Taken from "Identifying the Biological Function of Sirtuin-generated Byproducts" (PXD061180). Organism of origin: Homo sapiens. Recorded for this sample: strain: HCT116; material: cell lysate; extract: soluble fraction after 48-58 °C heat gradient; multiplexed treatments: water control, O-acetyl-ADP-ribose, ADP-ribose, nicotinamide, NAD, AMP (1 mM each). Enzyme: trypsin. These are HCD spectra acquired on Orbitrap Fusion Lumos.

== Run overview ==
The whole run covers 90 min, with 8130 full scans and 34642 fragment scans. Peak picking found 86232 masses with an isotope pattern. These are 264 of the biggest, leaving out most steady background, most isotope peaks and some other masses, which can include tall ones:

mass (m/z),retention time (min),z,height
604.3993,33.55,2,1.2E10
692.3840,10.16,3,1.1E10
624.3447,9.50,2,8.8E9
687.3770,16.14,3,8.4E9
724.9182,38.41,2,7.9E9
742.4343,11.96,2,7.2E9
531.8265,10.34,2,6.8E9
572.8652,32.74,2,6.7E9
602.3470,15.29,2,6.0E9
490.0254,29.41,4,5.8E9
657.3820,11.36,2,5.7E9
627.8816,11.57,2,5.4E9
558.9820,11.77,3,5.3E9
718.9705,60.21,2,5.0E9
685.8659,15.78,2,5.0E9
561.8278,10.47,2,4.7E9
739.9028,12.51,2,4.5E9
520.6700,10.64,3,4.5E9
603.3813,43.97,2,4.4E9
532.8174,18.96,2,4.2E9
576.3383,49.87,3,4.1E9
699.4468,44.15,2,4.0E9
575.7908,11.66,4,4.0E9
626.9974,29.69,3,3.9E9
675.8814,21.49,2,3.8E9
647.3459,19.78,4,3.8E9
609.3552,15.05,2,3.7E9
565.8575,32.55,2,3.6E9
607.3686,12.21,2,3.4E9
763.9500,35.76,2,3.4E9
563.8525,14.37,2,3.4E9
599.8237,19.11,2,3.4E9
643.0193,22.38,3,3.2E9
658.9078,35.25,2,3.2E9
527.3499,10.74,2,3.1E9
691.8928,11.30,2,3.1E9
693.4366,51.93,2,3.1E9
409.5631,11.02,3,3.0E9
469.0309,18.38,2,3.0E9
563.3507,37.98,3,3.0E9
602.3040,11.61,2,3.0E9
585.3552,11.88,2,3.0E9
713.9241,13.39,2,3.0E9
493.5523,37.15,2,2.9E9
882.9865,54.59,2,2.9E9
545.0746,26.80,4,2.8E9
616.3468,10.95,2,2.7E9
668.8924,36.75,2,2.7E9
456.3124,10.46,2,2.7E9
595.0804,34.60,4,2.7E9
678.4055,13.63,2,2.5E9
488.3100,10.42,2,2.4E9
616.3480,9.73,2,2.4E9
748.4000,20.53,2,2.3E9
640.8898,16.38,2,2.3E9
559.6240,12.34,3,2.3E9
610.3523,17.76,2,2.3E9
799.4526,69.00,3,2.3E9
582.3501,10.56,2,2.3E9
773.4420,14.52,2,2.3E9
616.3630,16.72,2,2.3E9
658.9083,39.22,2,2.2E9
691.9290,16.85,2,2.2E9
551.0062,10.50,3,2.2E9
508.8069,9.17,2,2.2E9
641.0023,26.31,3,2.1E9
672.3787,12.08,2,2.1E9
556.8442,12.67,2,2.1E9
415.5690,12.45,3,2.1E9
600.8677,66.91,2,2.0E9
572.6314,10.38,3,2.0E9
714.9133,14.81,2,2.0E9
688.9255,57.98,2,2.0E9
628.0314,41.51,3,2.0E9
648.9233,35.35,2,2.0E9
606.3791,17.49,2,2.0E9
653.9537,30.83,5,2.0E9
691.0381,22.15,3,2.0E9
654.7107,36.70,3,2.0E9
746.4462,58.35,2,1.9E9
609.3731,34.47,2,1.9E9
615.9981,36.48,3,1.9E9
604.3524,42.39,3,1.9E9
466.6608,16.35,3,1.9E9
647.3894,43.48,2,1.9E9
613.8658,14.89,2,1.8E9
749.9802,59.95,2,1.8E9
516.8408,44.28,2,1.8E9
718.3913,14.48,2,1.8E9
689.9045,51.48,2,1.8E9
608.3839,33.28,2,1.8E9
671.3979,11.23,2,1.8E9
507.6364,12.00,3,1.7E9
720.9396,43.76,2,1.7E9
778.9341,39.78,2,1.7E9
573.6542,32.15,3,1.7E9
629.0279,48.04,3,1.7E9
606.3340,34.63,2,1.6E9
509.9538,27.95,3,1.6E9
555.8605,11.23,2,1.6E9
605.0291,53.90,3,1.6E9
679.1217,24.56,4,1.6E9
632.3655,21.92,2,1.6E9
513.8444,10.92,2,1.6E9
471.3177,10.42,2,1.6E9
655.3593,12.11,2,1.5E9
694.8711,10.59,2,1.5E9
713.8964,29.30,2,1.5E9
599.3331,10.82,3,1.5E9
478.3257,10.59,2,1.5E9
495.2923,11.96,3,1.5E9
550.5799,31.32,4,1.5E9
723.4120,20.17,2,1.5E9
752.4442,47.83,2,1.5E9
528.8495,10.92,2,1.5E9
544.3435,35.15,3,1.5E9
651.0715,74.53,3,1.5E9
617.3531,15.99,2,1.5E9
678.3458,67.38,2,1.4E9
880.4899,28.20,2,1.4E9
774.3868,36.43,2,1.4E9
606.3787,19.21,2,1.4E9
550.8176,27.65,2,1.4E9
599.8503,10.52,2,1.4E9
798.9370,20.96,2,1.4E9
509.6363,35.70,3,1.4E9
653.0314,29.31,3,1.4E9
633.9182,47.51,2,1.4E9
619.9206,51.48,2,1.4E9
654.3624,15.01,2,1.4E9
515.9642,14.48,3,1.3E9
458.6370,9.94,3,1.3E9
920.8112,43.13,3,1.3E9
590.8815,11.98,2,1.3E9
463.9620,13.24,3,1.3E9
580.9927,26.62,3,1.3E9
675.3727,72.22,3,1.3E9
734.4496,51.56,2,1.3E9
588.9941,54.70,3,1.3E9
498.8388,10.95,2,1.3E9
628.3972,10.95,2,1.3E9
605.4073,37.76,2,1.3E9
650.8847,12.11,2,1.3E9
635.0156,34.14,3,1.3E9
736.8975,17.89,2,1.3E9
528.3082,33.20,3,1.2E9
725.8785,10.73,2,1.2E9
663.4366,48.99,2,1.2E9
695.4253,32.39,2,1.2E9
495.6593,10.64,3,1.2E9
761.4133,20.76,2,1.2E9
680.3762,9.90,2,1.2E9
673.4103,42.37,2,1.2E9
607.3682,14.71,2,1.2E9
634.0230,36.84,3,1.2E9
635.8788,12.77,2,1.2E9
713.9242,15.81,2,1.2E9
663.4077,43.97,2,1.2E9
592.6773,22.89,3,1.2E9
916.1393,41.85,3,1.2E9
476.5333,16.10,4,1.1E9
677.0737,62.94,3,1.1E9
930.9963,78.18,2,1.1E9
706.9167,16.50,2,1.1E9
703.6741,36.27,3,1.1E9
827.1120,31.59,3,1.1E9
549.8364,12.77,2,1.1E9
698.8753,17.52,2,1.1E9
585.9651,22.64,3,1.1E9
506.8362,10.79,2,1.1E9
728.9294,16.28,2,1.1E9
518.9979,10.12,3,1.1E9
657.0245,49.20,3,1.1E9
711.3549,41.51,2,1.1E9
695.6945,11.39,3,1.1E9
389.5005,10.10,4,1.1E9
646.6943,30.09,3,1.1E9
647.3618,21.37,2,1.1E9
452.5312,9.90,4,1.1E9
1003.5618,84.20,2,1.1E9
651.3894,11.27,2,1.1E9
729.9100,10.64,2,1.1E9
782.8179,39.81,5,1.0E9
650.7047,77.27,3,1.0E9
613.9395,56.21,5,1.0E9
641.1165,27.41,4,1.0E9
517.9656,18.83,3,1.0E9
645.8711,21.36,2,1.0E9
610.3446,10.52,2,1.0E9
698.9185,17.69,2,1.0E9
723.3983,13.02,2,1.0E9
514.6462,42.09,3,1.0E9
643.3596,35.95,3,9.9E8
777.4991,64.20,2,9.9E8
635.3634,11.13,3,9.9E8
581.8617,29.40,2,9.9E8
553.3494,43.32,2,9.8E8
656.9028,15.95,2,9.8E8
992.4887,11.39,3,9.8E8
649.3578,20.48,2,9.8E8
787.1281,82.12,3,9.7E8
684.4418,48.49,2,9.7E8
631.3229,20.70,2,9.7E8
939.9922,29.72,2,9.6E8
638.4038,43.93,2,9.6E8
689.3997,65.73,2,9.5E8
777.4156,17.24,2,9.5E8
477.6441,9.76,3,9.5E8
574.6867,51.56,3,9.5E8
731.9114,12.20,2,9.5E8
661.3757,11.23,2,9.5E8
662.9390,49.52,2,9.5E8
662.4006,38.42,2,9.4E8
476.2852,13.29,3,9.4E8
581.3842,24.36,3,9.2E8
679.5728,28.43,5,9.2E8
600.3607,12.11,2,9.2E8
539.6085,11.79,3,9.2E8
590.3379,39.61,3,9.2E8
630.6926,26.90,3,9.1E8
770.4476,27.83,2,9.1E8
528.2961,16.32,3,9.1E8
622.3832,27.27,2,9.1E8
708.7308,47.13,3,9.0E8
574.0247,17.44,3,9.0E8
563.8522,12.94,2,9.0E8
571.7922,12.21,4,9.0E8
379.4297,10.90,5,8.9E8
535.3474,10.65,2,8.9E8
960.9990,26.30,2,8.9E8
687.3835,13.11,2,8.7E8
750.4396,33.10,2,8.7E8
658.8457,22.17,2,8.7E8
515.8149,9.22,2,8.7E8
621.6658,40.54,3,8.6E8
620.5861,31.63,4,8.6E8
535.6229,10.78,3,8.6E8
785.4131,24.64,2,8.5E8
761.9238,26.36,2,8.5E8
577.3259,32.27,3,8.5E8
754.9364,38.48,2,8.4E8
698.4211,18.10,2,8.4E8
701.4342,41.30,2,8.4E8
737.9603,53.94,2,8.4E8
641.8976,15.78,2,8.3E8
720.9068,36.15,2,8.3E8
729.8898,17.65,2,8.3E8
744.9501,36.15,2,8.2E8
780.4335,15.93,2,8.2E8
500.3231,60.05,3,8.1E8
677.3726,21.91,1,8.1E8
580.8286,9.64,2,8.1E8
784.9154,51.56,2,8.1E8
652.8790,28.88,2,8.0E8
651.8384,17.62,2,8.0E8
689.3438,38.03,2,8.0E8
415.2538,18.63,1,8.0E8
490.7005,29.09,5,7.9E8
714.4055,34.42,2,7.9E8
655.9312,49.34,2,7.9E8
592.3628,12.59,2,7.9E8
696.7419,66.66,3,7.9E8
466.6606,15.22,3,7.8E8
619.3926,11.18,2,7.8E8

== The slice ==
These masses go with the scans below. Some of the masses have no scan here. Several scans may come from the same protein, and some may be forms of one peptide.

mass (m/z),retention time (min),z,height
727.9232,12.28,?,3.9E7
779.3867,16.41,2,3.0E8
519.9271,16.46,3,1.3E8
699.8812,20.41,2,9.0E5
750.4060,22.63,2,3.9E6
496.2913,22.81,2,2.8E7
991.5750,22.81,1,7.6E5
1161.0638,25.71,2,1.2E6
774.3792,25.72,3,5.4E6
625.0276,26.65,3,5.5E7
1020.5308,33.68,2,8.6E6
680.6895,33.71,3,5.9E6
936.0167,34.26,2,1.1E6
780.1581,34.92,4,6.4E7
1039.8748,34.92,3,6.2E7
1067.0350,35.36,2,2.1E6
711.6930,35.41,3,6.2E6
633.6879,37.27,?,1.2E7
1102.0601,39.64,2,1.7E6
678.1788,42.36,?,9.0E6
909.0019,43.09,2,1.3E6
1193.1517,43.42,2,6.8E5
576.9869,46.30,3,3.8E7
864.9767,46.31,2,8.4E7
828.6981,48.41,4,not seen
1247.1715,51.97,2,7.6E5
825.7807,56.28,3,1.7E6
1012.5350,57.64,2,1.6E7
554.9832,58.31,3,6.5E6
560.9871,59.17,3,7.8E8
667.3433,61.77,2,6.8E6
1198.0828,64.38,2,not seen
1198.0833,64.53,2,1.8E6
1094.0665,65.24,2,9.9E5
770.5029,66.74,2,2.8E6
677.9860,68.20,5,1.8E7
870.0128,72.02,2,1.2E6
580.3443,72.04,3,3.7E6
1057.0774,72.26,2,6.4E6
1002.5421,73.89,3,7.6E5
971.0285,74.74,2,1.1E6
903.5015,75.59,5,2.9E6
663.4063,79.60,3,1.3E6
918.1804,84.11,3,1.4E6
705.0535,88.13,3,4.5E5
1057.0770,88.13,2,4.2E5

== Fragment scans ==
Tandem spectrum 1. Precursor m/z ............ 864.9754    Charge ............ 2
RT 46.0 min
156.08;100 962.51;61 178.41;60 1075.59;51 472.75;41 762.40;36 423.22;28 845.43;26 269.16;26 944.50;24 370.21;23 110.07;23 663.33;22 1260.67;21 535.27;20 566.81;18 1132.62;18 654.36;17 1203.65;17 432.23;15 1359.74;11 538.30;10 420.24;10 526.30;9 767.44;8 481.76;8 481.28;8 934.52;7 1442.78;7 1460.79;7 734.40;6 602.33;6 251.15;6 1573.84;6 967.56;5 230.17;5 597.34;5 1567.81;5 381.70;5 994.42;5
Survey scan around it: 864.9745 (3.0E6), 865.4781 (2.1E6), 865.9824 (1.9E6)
Fragment assignments:
156.08: y1
962.51: b6
1075.59: b7
762.40: b4
845.43: b5-H2O
269.16: y2
944.50: b6-H2O
370.21: y3
110.07: imm. H
663.33: b3
1260.67: b10
535.27: b2
1132.62: b8
654.36: y7
1203.65: b9
1359.74: b11
420.24: b1
526.30: y5
767.44: y8
934.52: a6
1442.78: b12-H2O
1460.79: b12
734.40: a4
251.15: y2-H2O
967.56: y10
597.34: y6
Match: [TMTpro]-DDQVTVIGAGVTLH
Chance of being right: 99%
Protein: Transketolase (TKT, P29401)

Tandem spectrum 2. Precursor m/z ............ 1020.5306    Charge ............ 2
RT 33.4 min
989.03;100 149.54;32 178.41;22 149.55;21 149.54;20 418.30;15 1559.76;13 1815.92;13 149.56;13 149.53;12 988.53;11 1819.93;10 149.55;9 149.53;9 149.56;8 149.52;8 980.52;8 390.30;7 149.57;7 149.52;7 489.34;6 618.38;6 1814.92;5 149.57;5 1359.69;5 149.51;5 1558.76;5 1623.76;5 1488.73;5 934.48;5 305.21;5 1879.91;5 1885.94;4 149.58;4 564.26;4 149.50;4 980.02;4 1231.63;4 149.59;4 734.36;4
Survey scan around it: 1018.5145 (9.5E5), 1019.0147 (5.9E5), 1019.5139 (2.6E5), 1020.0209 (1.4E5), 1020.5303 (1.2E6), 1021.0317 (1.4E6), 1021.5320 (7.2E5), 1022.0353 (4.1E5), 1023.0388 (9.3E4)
Fragment assignments:
418.30: b1
988.53: parent-CH4SO++
390.30: a1
489.34: b2
618.38: b3
1558.76: y15-CH4SO
934.48: y9
305.21: tag ion
564.26: y5
734.36: y7
Match: [TMTpro]-IAEQNM[Oxidation]VSIAVGC[Carbamidomethyl]ATR
Chance of being right: 90%
Protein: Transketolase (TKT, P29401)

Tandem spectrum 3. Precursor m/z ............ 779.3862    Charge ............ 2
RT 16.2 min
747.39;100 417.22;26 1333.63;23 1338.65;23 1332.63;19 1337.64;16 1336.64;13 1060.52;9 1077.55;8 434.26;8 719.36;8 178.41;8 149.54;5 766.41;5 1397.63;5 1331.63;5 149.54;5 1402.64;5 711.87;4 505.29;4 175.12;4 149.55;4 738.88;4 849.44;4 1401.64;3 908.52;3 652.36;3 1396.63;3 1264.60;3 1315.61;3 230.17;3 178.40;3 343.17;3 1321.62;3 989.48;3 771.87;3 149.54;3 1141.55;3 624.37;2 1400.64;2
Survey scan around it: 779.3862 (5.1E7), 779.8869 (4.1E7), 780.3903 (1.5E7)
Fragment assignments:
747.39: parent-CH4SO++
417.22: y3
1060.52: y9-CH4SO
1077.55: b7-CH4SO
434.26: b1
766.41: b4
505.29: b2
175.12: y1
849.44: b5-CH4SO
652.36: b3
989.48: y8-CH4SO
1141.55: b7
624.37: a3
Match: [TMTpro]-EAFNM[Oxidation]IDQNR
Chance of being right: 99%
Protein: Myosin regulatory light chain 12A (MYL12A, P19105) (or a close relative)

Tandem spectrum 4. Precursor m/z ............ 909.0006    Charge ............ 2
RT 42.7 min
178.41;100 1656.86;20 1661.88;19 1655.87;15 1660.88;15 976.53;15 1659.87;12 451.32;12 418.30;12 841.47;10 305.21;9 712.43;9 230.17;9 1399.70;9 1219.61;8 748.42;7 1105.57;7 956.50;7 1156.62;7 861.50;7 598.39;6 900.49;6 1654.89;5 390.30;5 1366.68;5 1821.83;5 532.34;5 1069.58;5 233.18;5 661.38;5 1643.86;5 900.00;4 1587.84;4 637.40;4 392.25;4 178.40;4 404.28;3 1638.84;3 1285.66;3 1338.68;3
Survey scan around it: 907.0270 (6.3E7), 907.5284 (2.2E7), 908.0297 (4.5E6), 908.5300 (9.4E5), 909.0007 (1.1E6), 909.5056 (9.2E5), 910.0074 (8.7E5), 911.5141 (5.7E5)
Fragment assignments:
976.53: b6
451.32: y1
418.30: b1
841.47: y4
305.21: tag ion
712.43: y3
1399.70: y9
1219.61: b8
748.42: b4
1105.57: b7
956.50: y5
1156.62: y7
861.50: b5
598.39: y2
900.49: parent-NH3++
390.30: a1
1366.68: b9
532.34: b2
1069.58: y6
661.38: b3
900.00: parent-H2O++
1285.66: y8
1338.68: a9
Match: [TMTpro]-LNESLDENFK[TMTpro]
Chance of being right: 99%
Protein: BAR/IMD domain-containing adapter protein 2-like 1 (BAIAP2L1, Q9UHR4)

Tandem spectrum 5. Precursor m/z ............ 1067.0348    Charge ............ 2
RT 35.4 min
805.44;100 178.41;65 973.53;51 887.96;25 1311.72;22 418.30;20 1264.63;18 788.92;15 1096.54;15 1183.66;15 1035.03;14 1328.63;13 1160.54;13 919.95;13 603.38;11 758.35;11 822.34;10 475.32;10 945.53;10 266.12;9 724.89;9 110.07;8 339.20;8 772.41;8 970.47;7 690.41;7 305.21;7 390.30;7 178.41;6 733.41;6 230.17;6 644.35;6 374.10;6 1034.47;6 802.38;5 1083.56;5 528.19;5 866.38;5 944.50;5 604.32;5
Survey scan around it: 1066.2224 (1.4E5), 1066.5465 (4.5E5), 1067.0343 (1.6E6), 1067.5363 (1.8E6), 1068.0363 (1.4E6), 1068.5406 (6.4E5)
Fragment assignments:
805.44: b5
973.53: b7
1311.72: b10
418.30: b1
1264.63: y11-CH4SO
788.92: b12++
1096.54: y9-CH4SO
1183.66: b9
1035.03: parent-CH4SO++
1328.63: y11
1160.54: y9
919.95: b14++
603.38: b3
758.35: y6-CH4SO
822.34: y6
475.32: b2
945.53: a7
266.12: int QH
724.89: b11++
110.07: imm. H
339.20: int PLQ
690.41: b4
305.21: tag ion
390.30: a1
644.35: int PAPLQH
528.19: int HQM[Oxidation]D
604.32: int PLQHQ
Match: [TMTpro]-LGQSDPAPLQHQM[Oxidation]DIY
Chance of being right: 99%
Protein: Transketolase (TKT, P29401)

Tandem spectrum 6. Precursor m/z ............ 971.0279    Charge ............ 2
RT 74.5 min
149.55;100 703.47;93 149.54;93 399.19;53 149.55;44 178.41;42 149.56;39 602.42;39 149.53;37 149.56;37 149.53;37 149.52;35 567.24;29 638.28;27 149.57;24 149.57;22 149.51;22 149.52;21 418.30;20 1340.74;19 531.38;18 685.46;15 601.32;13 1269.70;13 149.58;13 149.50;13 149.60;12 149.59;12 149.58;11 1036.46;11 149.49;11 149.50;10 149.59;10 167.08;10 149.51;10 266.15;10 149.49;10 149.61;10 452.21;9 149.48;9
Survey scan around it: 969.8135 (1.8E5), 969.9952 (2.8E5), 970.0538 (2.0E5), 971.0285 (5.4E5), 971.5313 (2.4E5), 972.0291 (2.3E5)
Fragment assignments:
703.47: b4
399.19: int PSVD
602.42: b3
567.24: int PPQED
638.28: int PPQEDA
418.30: b1
1340.74: b10
531.38: b2
685.46: b4-H2O
601.32: y6
1269.70: b9
452.21: int PPQE
Match: [TMTpro]-ILATPPQEDAPSVDIA
Chance of being right: 85%
Other contenders: something else (15%)
Protein: Transketolase (TKT, P29401)

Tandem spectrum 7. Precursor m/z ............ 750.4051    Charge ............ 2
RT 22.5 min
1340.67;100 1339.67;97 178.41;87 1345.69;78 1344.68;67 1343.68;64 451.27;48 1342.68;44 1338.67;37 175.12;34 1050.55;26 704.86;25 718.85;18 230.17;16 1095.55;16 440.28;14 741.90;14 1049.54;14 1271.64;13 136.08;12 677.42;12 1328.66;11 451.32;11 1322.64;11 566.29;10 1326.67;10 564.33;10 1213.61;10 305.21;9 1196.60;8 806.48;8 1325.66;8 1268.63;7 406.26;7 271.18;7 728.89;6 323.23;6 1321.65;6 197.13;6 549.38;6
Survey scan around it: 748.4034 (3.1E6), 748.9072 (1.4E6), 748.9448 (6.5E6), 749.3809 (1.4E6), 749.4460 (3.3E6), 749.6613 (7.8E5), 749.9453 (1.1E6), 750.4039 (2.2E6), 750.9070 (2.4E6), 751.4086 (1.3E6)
Fragment assignments:
451.27: y3
175.12: y1
1049.54: b7
136.08: imm. Y
677.42: b4
566.29: y4
564.33: b3
305.21: tag ion
406.26: b1
271.18: y2-NH3
Match: [TMTpro]-TGTIQEDYLR
Chance of being right: 99%
Protein: Myosin regulatory light chain 12A (MYL12A, P19105) (or a close relative)

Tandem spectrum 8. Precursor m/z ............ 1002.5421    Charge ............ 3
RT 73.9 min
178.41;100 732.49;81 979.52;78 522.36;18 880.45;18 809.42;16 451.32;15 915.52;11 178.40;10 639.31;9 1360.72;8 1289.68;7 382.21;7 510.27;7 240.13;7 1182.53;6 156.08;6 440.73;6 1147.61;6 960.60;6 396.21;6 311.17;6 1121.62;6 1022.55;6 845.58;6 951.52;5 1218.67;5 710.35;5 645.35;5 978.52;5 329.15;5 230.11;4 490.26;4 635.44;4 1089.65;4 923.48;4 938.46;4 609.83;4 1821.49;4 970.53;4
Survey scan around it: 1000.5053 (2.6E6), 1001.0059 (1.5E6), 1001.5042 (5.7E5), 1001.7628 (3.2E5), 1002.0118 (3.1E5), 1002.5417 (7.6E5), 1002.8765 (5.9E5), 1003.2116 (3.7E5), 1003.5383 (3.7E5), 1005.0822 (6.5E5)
Fragment assignments:
732.49: y4
979.52: b8
522.36: y2
880.45: b7
809.42: b6
451.32: y1
915.52: b8-CH4SO
1360.72: b13
1289.68: b12
382.21: int PAAAA
510.27: int PAAAAQ
240.13: int PAA
1147.61: b10
960.60: y6
311.17: int PAAA
845.58: y5
951.52: a8
329.15: int AQE
635.44: y3
1089.65: y7
Match: [TMTpro]-GGVM[Oxidation]SGAVPAAAAQEAVEEDIPIAK[TMTpro]
Chance of being right: 99%
Protein: Large ribosomal subunit protein bL12m (MRPL12, P52815)

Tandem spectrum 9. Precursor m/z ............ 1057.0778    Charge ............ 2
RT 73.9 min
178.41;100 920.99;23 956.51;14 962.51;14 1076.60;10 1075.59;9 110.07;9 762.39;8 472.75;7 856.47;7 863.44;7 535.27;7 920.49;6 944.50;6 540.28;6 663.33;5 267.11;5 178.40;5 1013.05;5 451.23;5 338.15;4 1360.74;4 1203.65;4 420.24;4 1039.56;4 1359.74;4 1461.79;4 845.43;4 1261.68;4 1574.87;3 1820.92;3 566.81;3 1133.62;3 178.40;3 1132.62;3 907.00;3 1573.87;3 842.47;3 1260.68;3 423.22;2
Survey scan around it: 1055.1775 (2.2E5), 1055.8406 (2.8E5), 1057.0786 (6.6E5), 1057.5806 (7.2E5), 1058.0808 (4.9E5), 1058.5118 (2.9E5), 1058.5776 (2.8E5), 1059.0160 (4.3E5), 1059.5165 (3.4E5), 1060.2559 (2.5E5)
Against scan 1, the neutral mass is about 384.20 Da heavier. The peaks in common include scan 1's b3, b4, b6, b7, b8, b9, b10 and b11. Shifted by that mass: that scan's y1 to 540.28 (y5 here).
Fragment assignments:
962.51: b6
1076.60: b7 M+1
1075.59: b7
110.07: imm. H
762.39: b4
863.44: b5
535.27: b2
920.49: b15++
944.50: b6-H2O
540.28: y5
663.33: b3
451.23: int LHEA
338.15: int HEA
1360.74: b11 M+1
1203.65: b9
420.24: b1
1359.74: b11
845.43: b5-H2O
1261.68: b10 M+1
1574.87: b13 M+1
1133.62: y12-H2O
1132.62: b8
1573.87: b13
1260.68: b10
Match: [TMTpro]-DDQVTVIGAGVTLHEALA
Chance of being right: 99%
Protein: Transketolase (TKT, P29401)

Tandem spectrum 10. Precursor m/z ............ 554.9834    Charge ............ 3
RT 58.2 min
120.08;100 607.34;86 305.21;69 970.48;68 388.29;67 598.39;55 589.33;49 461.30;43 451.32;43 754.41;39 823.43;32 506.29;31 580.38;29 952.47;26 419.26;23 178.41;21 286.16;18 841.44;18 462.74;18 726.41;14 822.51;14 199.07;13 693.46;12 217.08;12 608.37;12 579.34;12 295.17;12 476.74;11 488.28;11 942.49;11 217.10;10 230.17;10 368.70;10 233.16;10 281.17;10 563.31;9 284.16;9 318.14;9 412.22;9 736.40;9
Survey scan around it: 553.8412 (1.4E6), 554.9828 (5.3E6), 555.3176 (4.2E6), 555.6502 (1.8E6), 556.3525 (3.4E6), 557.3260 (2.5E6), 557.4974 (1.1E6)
Fragment assignments: no assignments
Match: no reliable match

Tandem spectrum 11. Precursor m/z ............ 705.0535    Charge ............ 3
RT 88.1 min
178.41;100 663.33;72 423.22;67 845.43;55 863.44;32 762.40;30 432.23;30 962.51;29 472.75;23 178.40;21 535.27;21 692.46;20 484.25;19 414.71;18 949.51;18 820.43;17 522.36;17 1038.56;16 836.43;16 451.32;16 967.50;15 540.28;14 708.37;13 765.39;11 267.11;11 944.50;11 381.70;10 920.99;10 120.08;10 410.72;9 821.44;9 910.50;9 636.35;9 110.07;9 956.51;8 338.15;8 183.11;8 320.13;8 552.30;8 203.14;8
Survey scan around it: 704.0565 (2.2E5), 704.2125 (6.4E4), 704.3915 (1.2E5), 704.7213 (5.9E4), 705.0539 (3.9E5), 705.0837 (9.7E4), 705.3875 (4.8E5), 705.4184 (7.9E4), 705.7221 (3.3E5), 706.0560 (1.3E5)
Same neutral mass as scan 9, in a different charge state, but 14 min later. The peaks in common include scan 9's b2, b3, b4, b5, b6 and y5.
Fragment assignments:
663.33: b3
845.43: b5-H2O
863.44: b5
762.40: b4
962.51: b6
535.27: b2
1038.56: y11
540.28: y5
944.50: b6-H2O
910.50: y9
110.07: imm. H
338.15: int HEA
320.13: int HEA-H2O
203.14: y2
Match: [TMTpro]-DDQVTVIGAGVTLHEALA
Chance of being right: 99%
Protein: Transketolase (TKT, P29401)

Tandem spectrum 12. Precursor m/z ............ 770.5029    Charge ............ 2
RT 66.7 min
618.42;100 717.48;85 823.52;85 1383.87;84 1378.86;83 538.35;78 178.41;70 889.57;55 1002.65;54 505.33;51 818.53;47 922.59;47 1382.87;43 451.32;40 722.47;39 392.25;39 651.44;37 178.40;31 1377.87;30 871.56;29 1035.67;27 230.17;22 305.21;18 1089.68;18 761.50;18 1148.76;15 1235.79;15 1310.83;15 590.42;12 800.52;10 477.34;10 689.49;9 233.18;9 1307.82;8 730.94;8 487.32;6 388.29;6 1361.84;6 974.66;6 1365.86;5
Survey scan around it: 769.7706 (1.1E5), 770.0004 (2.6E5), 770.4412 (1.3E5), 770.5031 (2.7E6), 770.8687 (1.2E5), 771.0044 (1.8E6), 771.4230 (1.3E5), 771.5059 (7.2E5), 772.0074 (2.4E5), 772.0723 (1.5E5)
Fragment assignments:
618.42: b3
889.57: b6
505.33: b2
818.53: b5
922.59: y6
451.32: y1
722.47: y4
392.25: b1
651.44: y3
871.56: b6-H2O
1035.67: y7
305.21: tag ion
1089.68: b8
761.50: parent-H2O++
1148.76: y8
590.42: a3
800.52: b5-H2O
477.34: a2
487.32: b2-H2O
Match: [TMTpro]-SLLLSASIK[TMTpro]
Chance of being right: 55%
Other contenders: [TMTpro]-SLLLSAISK[TMTpro] (40%)
The order of two neighbouring residues is in doubt.
Protein: E3 ubiquitin-protein ligase RNF220 (RNF220, Q5VTB9), if the peptide is right

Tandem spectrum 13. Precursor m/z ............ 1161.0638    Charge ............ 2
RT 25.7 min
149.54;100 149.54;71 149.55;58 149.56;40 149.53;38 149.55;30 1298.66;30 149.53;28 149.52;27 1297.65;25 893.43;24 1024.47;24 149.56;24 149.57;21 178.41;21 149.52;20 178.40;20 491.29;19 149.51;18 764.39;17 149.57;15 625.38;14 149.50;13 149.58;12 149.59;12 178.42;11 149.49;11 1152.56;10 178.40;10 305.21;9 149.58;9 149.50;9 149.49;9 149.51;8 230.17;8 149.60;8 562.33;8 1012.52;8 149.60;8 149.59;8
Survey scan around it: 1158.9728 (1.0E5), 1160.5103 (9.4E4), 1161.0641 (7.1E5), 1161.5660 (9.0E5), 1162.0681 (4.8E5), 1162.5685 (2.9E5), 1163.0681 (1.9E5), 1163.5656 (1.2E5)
Fragment assignments:
1298.66: y10 M+1
1297.65: y10
893.43: b5
1024.47: b6
491.29: b1
764.39: b4
625.38: y3
1152.56: parent-NH3++
305.21: tag ion
562.33: b2
1012.52: y7
Match: [TMTpro]-WASDEMPSTSNGESSK[TMTpro]
Chance of being right: 90%
Protein: E3 ubiquitin-protein ligase RNF220 (RNF220, Q5VTB9)

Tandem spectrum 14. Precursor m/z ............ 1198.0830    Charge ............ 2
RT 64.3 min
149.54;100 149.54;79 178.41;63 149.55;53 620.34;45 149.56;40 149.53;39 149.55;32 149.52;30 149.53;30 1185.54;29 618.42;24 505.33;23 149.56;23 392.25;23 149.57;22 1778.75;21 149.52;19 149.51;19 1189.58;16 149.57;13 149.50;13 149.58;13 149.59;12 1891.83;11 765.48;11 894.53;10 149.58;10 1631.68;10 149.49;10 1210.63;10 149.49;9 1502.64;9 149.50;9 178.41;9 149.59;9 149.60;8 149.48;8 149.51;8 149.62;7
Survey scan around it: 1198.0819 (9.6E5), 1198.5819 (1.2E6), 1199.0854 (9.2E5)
Fragment assignments:
620.34: y6
1185.54: y11
618.42: b3
505.33: b2
392.25: b1
1189.58: parent-NH3++
765.48: b4
894.53: b5
1210.63: b8
Match: [TMTpro]-SLLFENSDSFSEDSSTLGR
Chance of being right: 90%
Protein: Phosphatase and actin regulator 4 (PHACTR4, Q8IZ21)

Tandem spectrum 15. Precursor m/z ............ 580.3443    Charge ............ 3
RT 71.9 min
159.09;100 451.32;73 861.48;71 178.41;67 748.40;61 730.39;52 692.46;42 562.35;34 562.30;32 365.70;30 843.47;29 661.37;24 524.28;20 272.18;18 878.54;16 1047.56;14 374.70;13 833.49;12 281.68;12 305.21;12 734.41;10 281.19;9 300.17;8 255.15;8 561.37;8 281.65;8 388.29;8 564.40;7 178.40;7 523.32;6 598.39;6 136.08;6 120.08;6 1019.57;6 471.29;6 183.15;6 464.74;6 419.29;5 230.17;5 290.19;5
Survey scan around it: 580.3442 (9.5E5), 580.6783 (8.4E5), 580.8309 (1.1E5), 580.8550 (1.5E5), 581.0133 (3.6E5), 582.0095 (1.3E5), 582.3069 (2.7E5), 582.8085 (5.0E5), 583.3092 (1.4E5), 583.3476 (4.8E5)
Fragment assignments:
159.09: imm. W
451.32: y1
861.48: b5
748.40: b4
730.39: b4-H2O
692.46: y3
562.35: y2-NH3
562.30: b2
843.47: b5-H2O
661.37: b3
272.18: int IW-CO
878.54: y4
1047.56: b6
833.49: a5
281.68: y2-NH3++
305.21: tag ion
300.17: int IW
561.37: y2-H2O
1019.57: a6
290.19: y2++
Match: [TMTpro]-PC[Carbamidomethyl]VSIWLQK[TMTpro]
Chance of being right: 99%
Protein: E3 ubiquitin-protein ligase Praja-2 (PJA2, O43164) (or a close relative)

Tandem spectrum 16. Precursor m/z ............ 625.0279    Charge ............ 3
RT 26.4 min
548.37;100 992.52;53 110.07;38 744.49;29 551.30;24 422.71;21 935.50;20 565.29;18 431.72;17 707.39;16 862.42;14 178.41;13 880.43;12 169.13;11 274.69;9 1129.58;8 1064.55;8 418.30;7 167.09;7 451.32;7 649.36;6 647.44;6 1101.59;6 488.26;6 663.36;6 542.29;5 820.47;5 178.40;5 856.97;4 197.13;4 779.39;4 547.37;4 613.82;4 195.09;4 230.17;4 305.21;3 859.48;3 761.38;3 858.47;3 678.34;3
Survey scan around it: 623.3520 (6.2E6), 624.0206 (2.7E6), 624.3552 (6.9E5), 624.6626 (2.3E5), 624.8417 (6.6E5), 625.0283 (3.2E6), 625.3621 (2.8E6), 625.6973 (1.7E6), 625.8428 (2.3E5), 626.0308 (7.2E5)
Fragment assignments:
548.37: y2
992.52: b7
110.07: imm. H
744.49: y4
935.50: b6
565.29: b8++
707.39: b4
169.13: int PV-CO
274.69: y2++
1129.58: b8
418.30: b1
167.09: int GH-CO
451.32: y1
647.44: y3
1101.59: a8
663.36: b10++
820.47: b5
197.13: int PV
613.82: b9++
195.09: int GH
305.21: tag ion
Match: [TMTpro]-ISSDLDGHPVPK[TMTpro]
Chance of being right: 99%
Protein: Transketolase (TKT, P29401)

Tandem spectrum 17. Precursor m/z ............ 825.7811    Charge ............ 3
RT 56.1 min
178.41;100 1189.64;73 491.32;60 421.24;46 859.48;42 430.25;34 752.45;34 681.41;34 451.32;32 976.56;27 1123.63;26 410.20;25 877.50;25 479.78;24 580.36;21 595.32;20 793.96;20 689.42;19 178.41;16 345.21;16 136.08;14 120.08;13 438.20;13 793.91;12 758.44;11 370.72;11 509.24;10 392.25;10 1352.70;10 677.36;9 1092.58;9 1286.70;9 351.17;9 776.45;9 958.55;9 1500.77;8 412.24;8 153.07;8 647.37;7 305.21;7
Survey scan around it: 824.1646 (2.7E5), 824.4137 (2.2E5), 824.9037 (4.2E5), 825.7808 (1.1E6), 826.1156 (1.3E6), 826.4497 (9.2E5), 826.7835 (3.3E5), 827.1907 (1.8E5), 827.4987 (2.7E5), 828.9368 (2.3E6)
Fragment assignments:
1189.64: y9
491.32: b2
859.48: b6-H2O
752.45: y4
681.41: y3
451.32: y1
976.56: b7
1123.63: b8
877.50: b6
580.36: y2
595.32: y9++
689.42: b4
136.08: imm. Y
120.08: imm. F
438.20: int PSD[Dehydrated]GV
758.44: b5-H2O
509.24: int PSD[Dehydrated]GVA
392.25: b1
1352.70: y10
1092.58: y8
1286.70: b9
776.45: b5
958.55: b7-H2O
305.21: tag ion
Match: [TMTpro]-SVPTSTVFYPSD[Dehydrated]GVATEK[TMTpro]
Chance of being right: 50%
Other contenders: [TMTpro]-SVPTSTVFYPS[Dehydrated]DGVATEK[TMTpro] (40%); something else (10%)
These differ only in where the modification sits.
Protein: Transketolase (TKT, P29401)

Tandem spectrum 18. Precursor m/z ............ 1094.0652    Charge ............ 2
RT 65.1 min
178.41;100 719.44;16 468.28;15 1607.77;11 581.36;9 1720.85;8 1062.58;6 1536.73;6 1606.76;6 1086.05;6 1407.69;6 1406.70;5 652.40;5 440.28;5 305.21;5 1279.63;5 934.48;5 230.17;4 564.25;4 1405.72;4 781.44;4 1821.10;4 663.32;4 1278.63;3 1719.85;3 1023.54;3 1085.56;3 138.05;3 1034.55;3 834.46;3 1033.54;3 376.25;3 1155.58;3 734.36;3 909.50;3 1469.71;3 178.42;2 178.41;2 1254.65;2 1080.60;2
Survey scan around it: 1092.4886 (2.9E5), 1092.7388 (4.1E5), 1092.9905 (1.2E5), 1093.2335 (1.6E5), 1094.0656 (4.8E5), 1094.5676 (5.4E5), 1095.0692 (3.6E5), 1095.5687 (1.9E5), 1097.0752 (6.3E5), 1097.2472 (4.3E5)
Compared with scan 2, this peptide measures about 147.07 Da heavier. Recurring here: that scan's y5, y7 and y9.
Fragment assignments:
468.28: b1
1607.77: y15 M+1
581.36: b2
1606.76: y15
1086.05: parent-NH3++ M+1
652.40: b3
440.28: a1
305.21: tag ion
1279.63: y12 M+1
934.48: y9
564.25: y5
781.44: b4
663.32: y6
1278.63: y12
1719.85: y16
1023.54: b6
1085.56: parent-NH3++
1034.55: y10 M+1
1033.54: y10
734.36: y7
909.50: b5
Match: [TMTpro]-YIAEQNMVSIAVGC[Carbamidomethyl]ATR
Chance of being right: 99%
Protein: Transketolase (TKT, P29401)

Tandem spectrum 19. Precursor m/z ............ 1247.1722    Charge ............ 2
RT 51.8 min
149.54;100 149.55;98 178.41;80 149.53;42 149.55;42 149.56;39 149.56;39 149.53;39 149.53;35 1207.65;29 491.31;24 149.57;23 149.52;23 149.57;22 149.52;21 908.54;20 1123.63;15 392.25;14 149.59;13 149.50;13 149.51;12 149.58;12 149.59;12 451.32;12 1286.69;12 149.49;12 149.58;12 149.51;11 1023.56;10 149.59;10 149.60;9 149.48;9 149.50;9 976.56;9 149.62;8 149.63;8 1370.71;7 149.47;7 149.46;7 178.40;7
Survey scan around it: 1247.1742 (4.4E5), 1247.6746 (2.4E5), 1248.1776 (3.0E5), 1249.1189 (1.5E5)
Fragment assignments:
1207.65: y9
491.31: b2
908.54: y6
1123.63: b8
392.25: b1
451.32: y1
1286.69: b9
1023.56: y7
976.56: b7
1370.71: y10
Match: [TMTpro]-SVPTSTVFYPSDGVATEK[TMTpro]
Chance of being right: 90%
Protein: Transketolase (TKT, P29401)

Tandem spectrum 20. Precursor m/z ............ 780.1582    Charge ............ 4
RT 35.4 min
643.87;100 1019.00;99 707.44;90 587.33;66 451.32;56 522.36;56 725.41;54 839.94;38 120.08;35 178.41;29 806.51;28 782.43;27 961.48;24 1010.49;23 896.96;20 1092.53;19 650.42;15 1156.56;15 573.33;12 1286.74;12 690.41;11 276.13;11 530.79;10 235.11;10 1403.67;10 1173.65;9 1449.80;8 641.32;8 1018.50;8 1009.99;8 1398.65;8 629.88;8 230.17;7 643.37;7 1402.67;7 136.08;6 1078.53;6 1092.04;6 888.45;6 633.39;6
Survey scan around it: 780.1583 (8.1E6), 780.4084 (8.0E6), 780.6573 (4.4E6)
Fragment assignments:
643.87: b9++
1019.00: b15++
707.44: y4
587.33: b8++
451.32: y1
522.36: y2
725.41: b10++
839.94: b12++
120.08: imm. F
806.51: y5
782.43: b11++
961.48: b14++
1010.49: b15-NH3++
896.96: b13++
1092.53: b16++
650.42: y3
1156.56: b17++
1286.74: b9
690.41: y4-NH3
276.13: int FQ
530.79: b7++
1173.65: b8
1449.80: b10
1009.99: b15-H2O++
136.08: imm. Y
888.45: b13-NH3++
633.39: y3-NH3
Match: [TMTpro]-TSRPENAIIYNN[Deamidated]NEDFQVGQAK[TMTpro]
Chance of being right: 90%
Protein: Transketolase (TKT, P29401)

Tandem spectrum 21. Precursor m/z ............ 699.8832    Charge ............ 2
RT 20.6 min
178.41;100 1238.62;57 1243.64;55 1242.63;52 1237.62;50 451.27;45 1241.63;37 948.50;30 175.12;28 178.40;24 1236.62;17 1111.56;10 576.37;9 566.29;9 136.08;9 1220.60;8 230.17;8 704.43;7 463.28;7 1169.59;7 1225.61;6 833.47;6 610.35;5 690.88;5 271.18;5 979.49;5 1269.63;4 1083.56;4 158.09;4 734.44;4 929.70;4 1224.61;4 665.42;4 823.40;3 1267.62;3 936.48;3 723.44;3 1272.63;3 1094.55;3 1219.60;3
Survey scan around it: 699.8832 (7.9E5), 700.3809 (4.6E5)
Against scan 7, this peptide measures about 101.04 Da lighter. Shared peaks include that scan's y1, y3 and y4. Shifted by that mass: that scan's b3 to 463.28 (b2 here), b4 to 576.37 (b3 here), b7 to 948.50 (b6 here).
Fragment assignments:
451.27: y3
948.50: b6
175.12: y1
1111.56: b7
576.37: b3
566.29: y4
136.08: imm. Y
704.43: b4
463.28: b2
833.47: b5
690.88: parent-H2O++
271.18: y2-NH3
1083.56: a7
158.09: y1-NH3
823.40: y6
936.48: y7
Match: [TMTpro]-GTIQEDYLR
Chance of being right: 99%
Protein: Myosin regulatory light chain 12A (MYL12A, P19105) (or a close relative)

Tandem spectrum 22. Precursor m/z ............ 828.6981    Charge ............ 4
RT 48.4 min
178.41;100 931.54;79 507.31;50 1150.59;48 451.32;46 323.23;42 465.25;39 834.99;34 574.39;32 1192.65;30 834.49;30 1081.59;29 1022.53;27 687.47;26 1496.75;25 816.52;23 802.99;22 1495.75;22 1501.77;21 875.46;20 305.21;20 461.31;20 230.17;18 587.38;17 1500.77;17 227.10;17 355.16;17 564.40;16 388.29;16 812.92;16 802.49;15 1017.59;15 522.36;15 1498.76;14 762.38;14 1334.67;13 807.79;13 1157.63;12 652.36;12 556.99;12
Fragment assignments:
931.54: b6
451.32: y1
834.99: y10++ M+1
574.39: b3
834.49: y10++
1081.59: y7
687.47: b4
816.52: b5
802.99: y10-CH4SO++ M+1
305.21: tag ion
461.31: b2
587.38: int PGK[TMTpro]
355.16: int PEQ
564.40: y2
802.49: y10-CH4SO++
1017.59: y7-CH4SO
1157.63: b8
Match: [TMTpro]-GVLLEDPEQGGEDPGK[TMTpro]PSDAM[Oxidation]LK[TMTpro] picked at isotope +1
Chance of being right: 90%
Protein: Phosphatase and actin regulator 4 (PHACTR4, Q8IZ21)

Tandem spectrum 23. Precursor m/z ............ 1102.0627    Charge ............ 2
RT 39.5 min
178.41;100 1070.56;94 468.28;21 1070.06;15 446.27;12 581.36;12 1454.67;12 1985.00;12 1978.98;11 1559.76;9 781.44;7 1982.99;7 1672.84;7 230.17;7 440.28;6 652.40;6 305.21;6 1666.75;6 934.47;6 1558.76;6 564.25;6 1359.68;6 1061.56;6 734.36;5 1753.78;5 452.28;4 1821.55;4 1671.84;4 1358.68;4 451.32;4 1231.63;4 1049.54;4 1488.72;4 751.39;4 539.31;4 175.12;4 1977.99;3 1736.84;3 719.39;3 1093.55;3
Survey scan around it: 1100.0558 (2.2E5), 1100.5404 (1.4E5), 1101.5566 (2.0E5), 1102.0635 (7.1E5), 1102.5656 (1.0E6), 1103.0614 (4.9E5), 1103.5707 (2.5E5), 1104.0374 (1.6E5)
Against scan 18, this peptide measures about 15.99 Da heavier. Shared peaks include that scan's b1, b2, b3, b4, y5, y7 and y9.
Fragment assignments:
468.28: b1
1070.06: parent-CH4SO++
581.36: b2
1559.76: y15-CH4SO M+1
781.44: b4
1672.84: y16-CH4SO M+1
440.28: a1
652.40: b3
305.21: tag ion
934.47: y9
1558.76: y15-CH4SO
564.25: y5
1359.68: y13-CH4SO M+1
734.36: y7
1671.84: y16-CH4SO
1358.68: y13-CH4SO
175.12: y1
1093.55: parent-NH3++
Match: [TMTpro]-YIAEQNM[Oxidation]VSIAVGC[Carbamidomethyl]ATR
Chance of being right: 99%
Protein: Transketolase (TKT, P29401)

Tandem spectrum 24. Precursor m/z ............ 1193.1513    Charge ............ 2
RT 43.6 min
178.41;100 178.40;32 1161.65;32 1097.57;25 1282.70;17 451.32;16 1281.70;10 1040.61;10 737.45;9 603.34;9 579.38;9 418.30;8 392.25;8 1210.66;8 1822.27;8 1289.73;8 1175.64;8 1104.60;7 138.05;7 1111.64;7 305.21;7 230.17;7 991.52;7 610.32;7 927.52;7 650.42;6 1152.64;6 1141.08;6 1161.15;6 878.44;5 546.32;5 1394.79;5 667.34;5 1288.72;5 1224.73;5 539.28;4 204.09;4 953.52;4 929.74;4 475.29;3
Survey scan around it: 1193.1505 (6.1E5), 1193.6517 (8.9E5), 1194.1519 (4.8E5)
Fragment assignments:
1097.57: y8
451.32: y1
1281.70: y10
1040.61: b8-CH4SO
737.45: y4
603.34: b4-CH4SO
579.38: y2
392.25: b1
1210.66: y9
1175.64: b9
1104.60: b8
1111.64: b9-CH4SO
305.21: tag ion
991.52: b7
610.32: b3
927.52: b7-CH4SO
650.42: y3
1161.15: parent-CH4SO++
878.44: b6
546.32: b3-CH4SO
1394.79: y11
667.34: b4
1288.72: b10
1224.73: b10-CH4SO
539.28: b2
953.52: y6
475.29: b2-CH4SO
Match: [TMTpro]-SM[Oxidation]AGPNLIAIGSSESAQK[TMTpro]
Chance of being right: 99%
Protein: N(G),N(G)-dimethylarginine dimethylaminohydrolase 1 (DDAH1, O94760)

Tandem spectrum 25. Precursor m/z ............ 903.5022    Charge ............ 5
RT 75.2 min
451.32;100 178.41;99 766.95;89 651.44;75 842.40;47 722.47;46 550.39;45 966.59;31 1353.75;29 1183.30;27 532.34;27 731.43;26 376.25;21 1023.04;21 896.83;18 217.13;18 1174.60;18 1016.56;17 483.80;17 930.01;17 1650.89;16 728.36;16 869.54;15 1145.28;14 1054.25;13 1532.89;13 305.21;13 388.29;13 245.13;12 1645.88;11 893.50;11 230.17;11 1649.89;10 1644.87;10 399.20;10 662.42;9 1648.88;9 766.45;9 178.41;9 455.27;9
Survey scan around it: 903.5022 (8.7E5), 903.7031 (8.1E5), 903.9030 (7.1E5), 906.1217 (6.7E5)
Fragment assignments:
451.32: y1
766.95: b10++
651.44: y3
722.47: y4
550.39: y2
966.59: y6
1183.30: b27+++
532.34: b5++
731.43: b9++
376.25: b1
1023.04: b15++
217.13: int PF-CO
1016.56: b22+++
483.80: y6++
930.01: b13++
869.54: y5
1145.28: b26+++
1054.25: b23+++
1532.89: b10
305.21: tag ion
245.13: int PF
662.42: int GTAK[TMTpro]
455.27: int PPFL
Match: [TMTpro]-APASK[TMTpro]PETAAPNDAN[Deamidated]GTAK[TMTpro]PPFLSGENPFATVK[TMTpro]
Chance of being right: 85%
Other contenders: something else (15%)
Protein: BAR/IMD domain-containing adapter protein 2-like 1 (BAIAP2L1, Q9UHR4)

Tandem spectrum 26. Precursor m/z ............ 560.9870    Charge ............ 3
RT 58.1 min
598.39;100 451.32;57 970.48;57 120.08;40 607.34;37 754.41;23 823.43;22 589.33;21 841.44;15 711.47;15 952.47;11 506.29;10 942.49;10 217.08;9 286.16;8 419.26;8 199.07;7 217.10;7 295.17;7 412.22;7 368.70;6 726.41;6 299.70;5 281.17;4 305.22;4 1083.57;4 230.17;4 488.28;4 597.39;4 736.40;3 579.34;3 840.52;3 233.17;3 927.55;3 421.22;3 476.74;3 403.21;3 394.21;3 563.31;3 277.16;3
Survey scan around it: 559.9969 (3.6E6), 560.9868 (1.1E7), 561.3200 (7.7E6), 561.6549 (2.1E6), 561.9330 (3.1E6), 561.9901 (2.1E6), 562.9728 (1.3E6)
Fragment assignments:
598.39: y2
451.32: y1
970.48: b6
120.08: imm. F
607.34: b3
754.41: b4
823.43: b5-H2O
589.33: b3-H2O
841.44: b5
711.47: y3
952.47: b6-H2O
506.29: b2
942.49: a6
217.08: int SE
419.26: b1
199.07: int SE-H2O
726.41: a4
299.70: y2++
305.22: tag ion
1083.57: b7
488.28: b2-H2O
736.40: b4-H2O
579.34: a3
840.52: y4
927.55: y5
Match: [TMTpro]-NSTFSEIFK[TMTpro]
Chance of being right: 99%
Protein: Transketolase (TKT, P29401)

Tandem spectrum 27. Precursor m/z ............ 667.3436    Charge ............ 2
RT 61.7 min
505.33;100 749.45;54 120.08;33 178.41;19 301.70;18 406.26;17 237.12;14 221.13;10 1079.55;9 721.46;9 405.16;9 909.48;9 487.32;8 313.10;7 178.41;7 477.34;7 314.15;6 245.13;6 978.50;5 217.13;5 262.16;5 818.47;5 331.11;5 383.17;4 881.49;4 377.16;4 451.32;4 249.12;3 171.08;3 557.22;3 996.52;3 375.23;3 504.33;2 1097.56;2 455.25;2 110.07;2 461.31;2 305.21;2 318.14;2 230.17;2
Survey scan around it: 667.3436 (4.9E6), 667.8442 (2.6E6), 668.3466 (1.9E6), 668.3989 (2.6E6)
Fragment assignments:
505.33: b2
749.45: b4
120.08: imm. F
406.26: b1
237.12: y2
221.13: int TF-CO
1079.55: b7-H2O
721.46: a4
405.16: int PFC[Carbamidomethyl]
909.48: b5
487.32: b2-H2O
477.34: a2
245.13: int PF
978.50: b6-H2O
217.13: int PF-CO
881.49: a5
249.12: int TF
996.52: b6
1097.56: b7
305.21: tag ion
Match: [TMTpro]-TVPFC[Carbamidomethyl]STFA
Chance of being right: 99%
Protein: Transketolase (TKT, P29401)

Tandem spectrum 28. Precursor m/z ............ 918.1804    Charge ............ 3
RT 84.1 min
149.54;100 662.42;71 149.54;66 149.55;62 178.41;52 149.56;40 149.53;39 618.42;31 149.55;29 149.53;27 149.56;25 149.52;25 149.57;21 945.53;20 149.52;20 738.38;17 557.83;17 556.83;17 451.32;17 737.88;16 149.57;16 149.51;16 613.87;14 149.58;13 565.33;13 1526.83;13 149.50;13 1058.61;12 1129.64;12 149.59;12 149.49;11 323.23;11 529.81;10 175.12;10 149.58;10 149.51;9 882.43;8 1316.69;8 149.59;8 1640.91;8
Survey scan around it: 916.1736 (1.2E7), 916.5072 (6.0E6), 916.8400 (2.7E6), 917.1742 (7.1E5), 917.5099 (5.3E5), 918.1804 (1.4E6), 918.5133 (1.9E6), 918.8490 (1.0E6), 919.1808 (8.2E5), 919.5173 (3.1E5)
Fragment assignments:
662.42: y3
618.42: b3
945.53: b6
451.32: y1
1058.61: b7
1129.64: b8
Match: [TMTpro]-LTVPDDIAANC[Carbamidomethyl]IYLNIPNK[TMTpro]
Chance of being right: 90%
Protein: N(G),N(G)-dimethylarginine dimethylaminohydrolase 1 (DDAH1, O94760)

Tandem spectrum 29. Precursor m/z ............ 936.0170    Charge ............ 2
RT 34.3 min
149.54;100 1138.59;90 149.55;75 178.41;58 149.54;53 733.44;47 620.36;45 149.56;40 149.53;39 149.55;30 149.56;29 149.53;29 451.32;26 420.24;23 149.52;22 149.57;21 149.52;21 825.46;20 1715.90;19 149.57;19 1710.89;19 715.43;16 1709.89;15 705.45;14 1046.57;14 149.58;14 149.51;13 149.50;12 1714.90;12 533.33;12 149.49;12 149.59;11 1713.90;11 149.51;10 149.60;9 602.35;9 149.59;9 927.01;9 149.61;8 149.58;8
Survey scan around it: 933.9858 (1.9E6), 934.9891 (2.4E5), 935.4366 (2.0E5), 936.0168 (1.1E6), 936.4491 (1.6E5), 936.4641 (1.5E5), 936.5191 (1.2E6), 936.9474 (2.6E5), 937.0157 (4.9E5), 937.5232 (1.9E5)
Fragment assignments:
1138.59: y8
733.44: b4
620.36: b3
451.32: y1
420.24: b1
825.46: y5
715.43: b4-H2O
705.45: a4
1046.57: b7
533.33: b2
602.35: b3-H2O
927.01: parent-H2O++
Match: [TMTpro]-DLSIPTDASSEK[TMTpro]
Chance of being right: 99%
Protein: Microtubule-associated protein 2 (MAP2, P11137)

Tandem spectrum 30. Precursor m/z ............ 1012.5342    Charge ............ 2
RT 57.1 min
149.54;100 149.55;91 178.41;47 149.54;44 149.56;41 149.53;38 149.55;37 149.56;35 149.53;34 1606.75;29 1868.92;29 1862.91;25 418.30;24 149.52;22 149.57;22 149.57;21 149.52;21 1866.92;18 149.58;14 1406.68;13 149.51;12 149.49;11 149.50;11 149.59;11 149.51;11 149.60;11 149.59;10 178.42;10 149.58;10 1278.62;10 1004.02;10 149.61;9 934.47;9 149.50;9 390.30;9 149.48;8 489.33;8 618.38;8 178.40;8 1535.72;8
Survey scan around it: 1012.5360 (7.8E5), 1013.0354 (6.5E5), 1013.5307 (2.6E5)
Relative to scan 2, this peptide measures about 15.99 Da lighter. Recurring here: that scan's b1, b2, b3 and y9.
Fragment assignments:
1606.75: y15
418.30: b1
1406.68: y13
1278.62: y12
1004.02: parent-NH3++
934.47: y9
390.30: a1
489.33: b2
618.38: b3
1535.72: y14
Match: [TMTpro]-IAEQNMVSIAVGC[Carbamidomethyl]ATR
Chance of being right: 90%
Protein: Transketolase (TKT, P29401)

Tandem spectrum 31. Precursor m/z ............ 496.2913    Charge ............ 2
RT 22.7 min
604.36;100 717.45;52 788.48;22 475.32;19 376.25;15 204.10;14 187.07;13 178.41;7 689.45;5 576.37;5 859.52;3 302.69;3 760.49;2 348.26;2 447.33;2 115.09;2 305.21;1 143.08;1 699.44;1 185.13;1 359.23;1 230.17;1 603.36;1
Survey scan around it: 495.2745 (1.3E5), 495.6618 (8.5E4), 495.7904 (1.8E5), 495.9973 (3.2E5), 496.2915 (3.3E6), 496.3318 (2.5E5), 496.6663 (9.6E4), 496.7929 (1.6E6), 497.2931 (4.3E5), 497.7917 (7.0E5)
Fragment assignments:
604.36: b3
717.45: b4
788.48: b5
475.32: b2
376.25: b1
204.10: y2
187.07: y2-NH3
689.45: a4
576.37: a3
859.52: b6
760.49: a5
348.26: a1
447.33: a2
115.09: int AA-CO
305.21: tag ion
143.08: int AA
699.44: b4-H2O
185.13: int LA
Match: [TMTpro]-AVELAAN
Chance of being right: 99%
Protein: Transketolase (TKT, P29401)

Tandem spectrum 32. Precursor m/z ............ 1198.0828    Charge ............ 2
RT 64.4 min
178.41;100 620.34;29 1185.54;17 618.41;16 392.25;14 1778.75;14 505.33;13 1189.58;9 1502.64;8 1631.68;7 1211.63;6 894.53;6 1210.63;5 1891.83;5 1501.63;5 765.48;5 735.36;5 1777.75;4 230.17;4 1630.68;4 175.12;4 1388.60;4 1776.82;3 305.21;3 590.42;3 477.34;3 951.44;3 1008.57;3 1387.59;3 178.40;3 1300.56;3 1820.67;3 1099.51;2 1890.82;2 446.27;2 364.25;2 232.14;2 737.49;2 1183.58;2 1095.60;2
The same precursor as scan 14 and at about the same time. Shared peaks include that scan's b1, b2, b3, b4, b5, b8, y6 and y11.
Fragment assignments:
620.34: y6
1185.54: y11
618.41: b3
392.25: b1
505.33: b2
1189.58: parent-NH3++
1502.64: y14 M+1
1631.68: y15 M+1
1211.63: b8 M+1
894.53: b5
1210.63: b8
1501.63: y14
765.48: b4
735.36: y7
1777.75: y16
1630.68: y15
175.12: y1
1388.60: y13 M+1
305.21: tag ion
590.42: a3
477.34: a2
951.44: y9
1008.57: b6
1387.59: y13
1300.56: y12
1890.82: y17
446.27: y4
364.25: a1
232.14: y2
737.49: a4
1095.60: b7
Match: [TMTpro]-SLLFENSDSFSEDSSTLGR
Chance of being right: 99%
Protein: Phosphatase and actin regulator 4 (PHACTR4, Q8IZ21)

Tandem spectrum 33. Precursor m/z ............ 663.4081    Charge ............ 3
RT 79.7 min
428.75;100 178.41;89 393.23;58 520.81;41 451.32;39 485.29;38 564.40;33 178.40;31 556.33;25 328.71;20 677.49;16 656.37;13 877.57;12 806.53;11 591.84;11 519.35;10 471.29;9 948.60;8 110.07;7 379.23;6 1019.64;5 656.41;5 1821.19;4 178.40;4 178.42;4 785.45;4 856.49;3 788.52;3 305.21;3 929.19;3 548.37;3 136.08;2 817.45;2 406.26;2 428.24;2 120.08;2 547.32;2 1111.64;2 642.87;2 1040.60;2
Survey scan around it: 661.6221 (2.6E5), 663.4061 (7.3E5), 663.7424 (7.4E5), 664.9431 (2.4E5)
Fragment assignments:
428.75: b5++
393.23: b4++
520.81: b7++
451.32: y1
485.29: b6++
564.40: y2
556.33: b8++
328.71: b3++
677.49: y3
656.37: b10++
877.57: y5
806.53: y4
591.84: b9++
519.35: b2
948.60: y6
110.07: imm. H
1019.64: y7
656.41: b3
785.45: b4
856.49: b5
788.52: y4-H2O
305.21: tag ion
406.26: b1
547.32: b8-H2O++
1111.64: b8
1040.60: b7
Match: [TMTpro]-TLHEALAAAELLK[TMTpro]
Chance of being right: 99%
Protein: Transketolase (TKT, P29401)

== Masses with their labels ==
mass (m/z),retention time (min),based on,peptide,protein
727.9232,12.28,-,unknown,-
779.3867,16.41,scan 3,[TMTpro]-EAFNM[Oxidation]IDQNR,MYL12A (or a close relative)
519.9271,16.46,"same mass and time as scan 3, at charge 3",[TMTpro]-EAFNM[Oxidation]IDQNR,MYL12A (or a close relative)
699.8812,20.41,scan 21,[TMTpro]-GTIQEDYLR,MYL12A (or a close relative)
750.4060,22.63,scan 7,[TMTpro]-TGTIQEDYLR,MYL12A (or a close relative)
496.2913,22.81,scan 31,[TMTpro]-AVELAAN,TKT
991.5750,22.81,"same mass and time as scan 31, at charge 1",[TMTpro]-AVELAAN,TKT
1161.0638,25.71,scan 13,[TMTpro]-WASDEMPSTSNGESSK[TMTpro],RNF220
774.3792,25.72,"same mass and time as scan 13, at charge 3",[TMTpro]-WASDEMPSTSNGESSK[TMTpro],RNF220
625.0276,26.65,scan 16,[TMTpro]-ISSDLDGHPVPK[TMTpro],TKT
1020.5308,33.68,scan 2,[TMTpro]-IAEQNM[Oxidation]VSIAVGC[Carbamidomethyl]ATR,TKT
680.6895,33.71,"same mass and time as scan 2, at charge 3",[TMTpro]-IAEQNM[Oxidation]VSIAVGC[Carbamidomethyl]ATR,TKT
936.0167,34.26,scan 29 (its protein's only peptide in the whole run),[TMTpro]-DLSIPTDASSEK[TMTpro],MAP2 (rests on one peptide)
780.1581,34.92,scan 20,[TMTpro]-TSRPENAIIYNN[Deamidated]NEDFQVGQAK[TMTpro],TKT
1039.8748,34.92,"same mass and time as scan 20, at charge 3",[TMTpro]-TSRPENAIIYNN[Deamidated]NEDFQVGQAK[TMTpro],TKT
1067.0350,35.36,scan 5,[TMTpro]-LGQSDPAPLQHQM[Oxidation]DIY,TKT
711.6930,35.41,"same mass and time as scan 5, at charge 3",[TMTpro]-LGQSDPAPLQHQM[Oxidation]DIY,TKT
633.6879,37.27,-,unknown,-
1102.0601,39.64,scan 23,[TMTpro]-YIAEQNM[Oxidation]VSIAVGC[Carbamidomethyl]ATR,TKT
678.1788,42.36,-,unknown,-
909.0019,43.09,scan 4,[TMTpro]-LNESLDENFK[TMTpro],BAIAP2L1
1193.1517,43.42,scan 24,[TMTpro]-SM[Oxidation]AGPNLIAIGSSESAQK[TMTpro],DDAH1
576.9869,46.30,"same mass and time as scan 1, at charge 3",[TMTpro]-DDQVTVIGAGVTLH,TKT
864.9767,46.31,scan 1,[TMTpro]-DDQVTVIGAGVTLH,TKT
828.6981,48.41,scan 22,[TMTpro]-GVLLEDPEQGGEDPGK[TMTpro]PSDAM[Oxidation]LK[TMTpro] picked at isotope +1,PHACTR4
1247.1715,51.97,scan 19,[TMTpro]-SVPTSTVFYPSDGVATEK[TMTpro],TKT
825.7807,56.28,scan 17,[TMTpro]-SVPTSTVFYPSD[Dehydrated]GVATEK[TMTpro] (site uncertain),TKT
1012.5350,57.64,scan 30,[TMTpro]-IAEQNMVSIAVGC[Carbamidomethyl]ATR,TKT
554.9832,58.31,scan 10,unknown,-
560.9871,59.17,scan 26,[TMTpro]-NSTFSEIFK[TMTpro],TKT
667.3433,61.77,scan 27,[TMTpro]-TVPFC[Carbamidomethyl]STFA,TKT
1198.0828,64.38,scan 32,[TMTpro]-SLLFENSDSFSEDSSTLGR,PHACTR4
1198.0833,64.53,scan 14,[TMTpro]-SLLFENSDSFSEDSSTLGR,PHACTR4
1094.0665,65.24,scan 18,[TMTpro]-YIAEQNMVSIAVGC[Carbamidomethyl]ATR,TKT
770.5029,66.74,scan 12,[TMTpro]-SLLLSASIK[TMTpro] (uncertain),"RNF220, if the peptide is right"
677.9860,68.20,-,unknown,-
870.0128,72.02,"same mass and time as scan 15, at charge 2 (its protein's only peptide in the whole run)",[TMTpro]-PC[Carbamidomethyl]VSIWLQK[TMTpro],PJA2 (or a close relative) (rests on one peptide)
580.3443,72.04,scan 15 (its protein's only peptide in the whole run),[TMTpro]-PC[Carbamidomethyl]VSIWLQK[TMTpro],PJA2 (or a close relative) (rests on one peptide)
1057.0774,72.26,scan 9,[TMTpro]-DDQVTVIGAGVTLHEALA,TKT
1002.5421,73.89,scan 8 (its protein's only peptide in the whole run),[TMTpro]-GGVM[Oxidation]SGAVPAAAAQEAVEEDIPIAK[TMTpro],MRPL12 (rests on one peptide)
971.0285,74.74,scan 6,[TMTpro]-ILATPPQEDAPSVDIA,TKT
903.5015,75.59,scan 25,[TMTpro]-APASK[TMTpro]PETAAPNDAN[Deamidated]GTAK[TMTpro]PPFLSGENPFATVK[TMTpro],BAIAP2L1
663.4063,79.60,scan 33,[TMTpro]-TLHEALAAAELLK[TMTpro],TKT
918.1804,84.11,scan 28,[TMTpro]-LTVPDDIAANC[Carbamidomethyl]IYLNIPNK[TMTpro],DDAH1
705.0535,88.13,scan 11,[TMTpro]-DDQVTVIGAGVTLHEALA,TKT
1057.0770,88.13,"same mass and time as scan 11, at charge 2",[TMTpro]-DDQVTVIGAGVTLHEALA,TKT

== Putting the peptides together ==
- Scans 1, 2, 5, 6, 9, 11, 16, 17, 18, 19, 20, 23, 26, 27, 30, 31 and 33: 13 peptides of Transketolase (TKT, P29401). These scans cover residues 103-114, 187-202, 284-299, 344-352, 363-379, 382-390, 439-463, 472-493 and 500-523 of its 623 residues.
- Scans 3, 7 and 21: 3 peptides of Myosin regulatory light chain 12A (MYL12A, P19105). These scans cover residues 35-44 and 114-123 of its 171 residues. Each could also come from a close relative.
- Scans 4 and 25: 2 peptides of BAR/IMD domain-containing adapter protein 2-like 1 (BAIAP2L1, Q9UHR4). These scans cover residues 85-94 and 464-496 of its 511 residues.
- Scans 14, 22 and 32: 2 peptides of Phosphatase and actin regulator 4 (PHACTR4, Q8IZ21). These scans cover residues 82-104 and 443-461 of its 702 residues.
- Scans 24 and 28: 2 peptides of N(G),N(G)-dimethylarginine dimethylaminohydrolase 1 (DDAH1, O94760). These scans cover residues 179-196 and 212-230 of its 285 residues.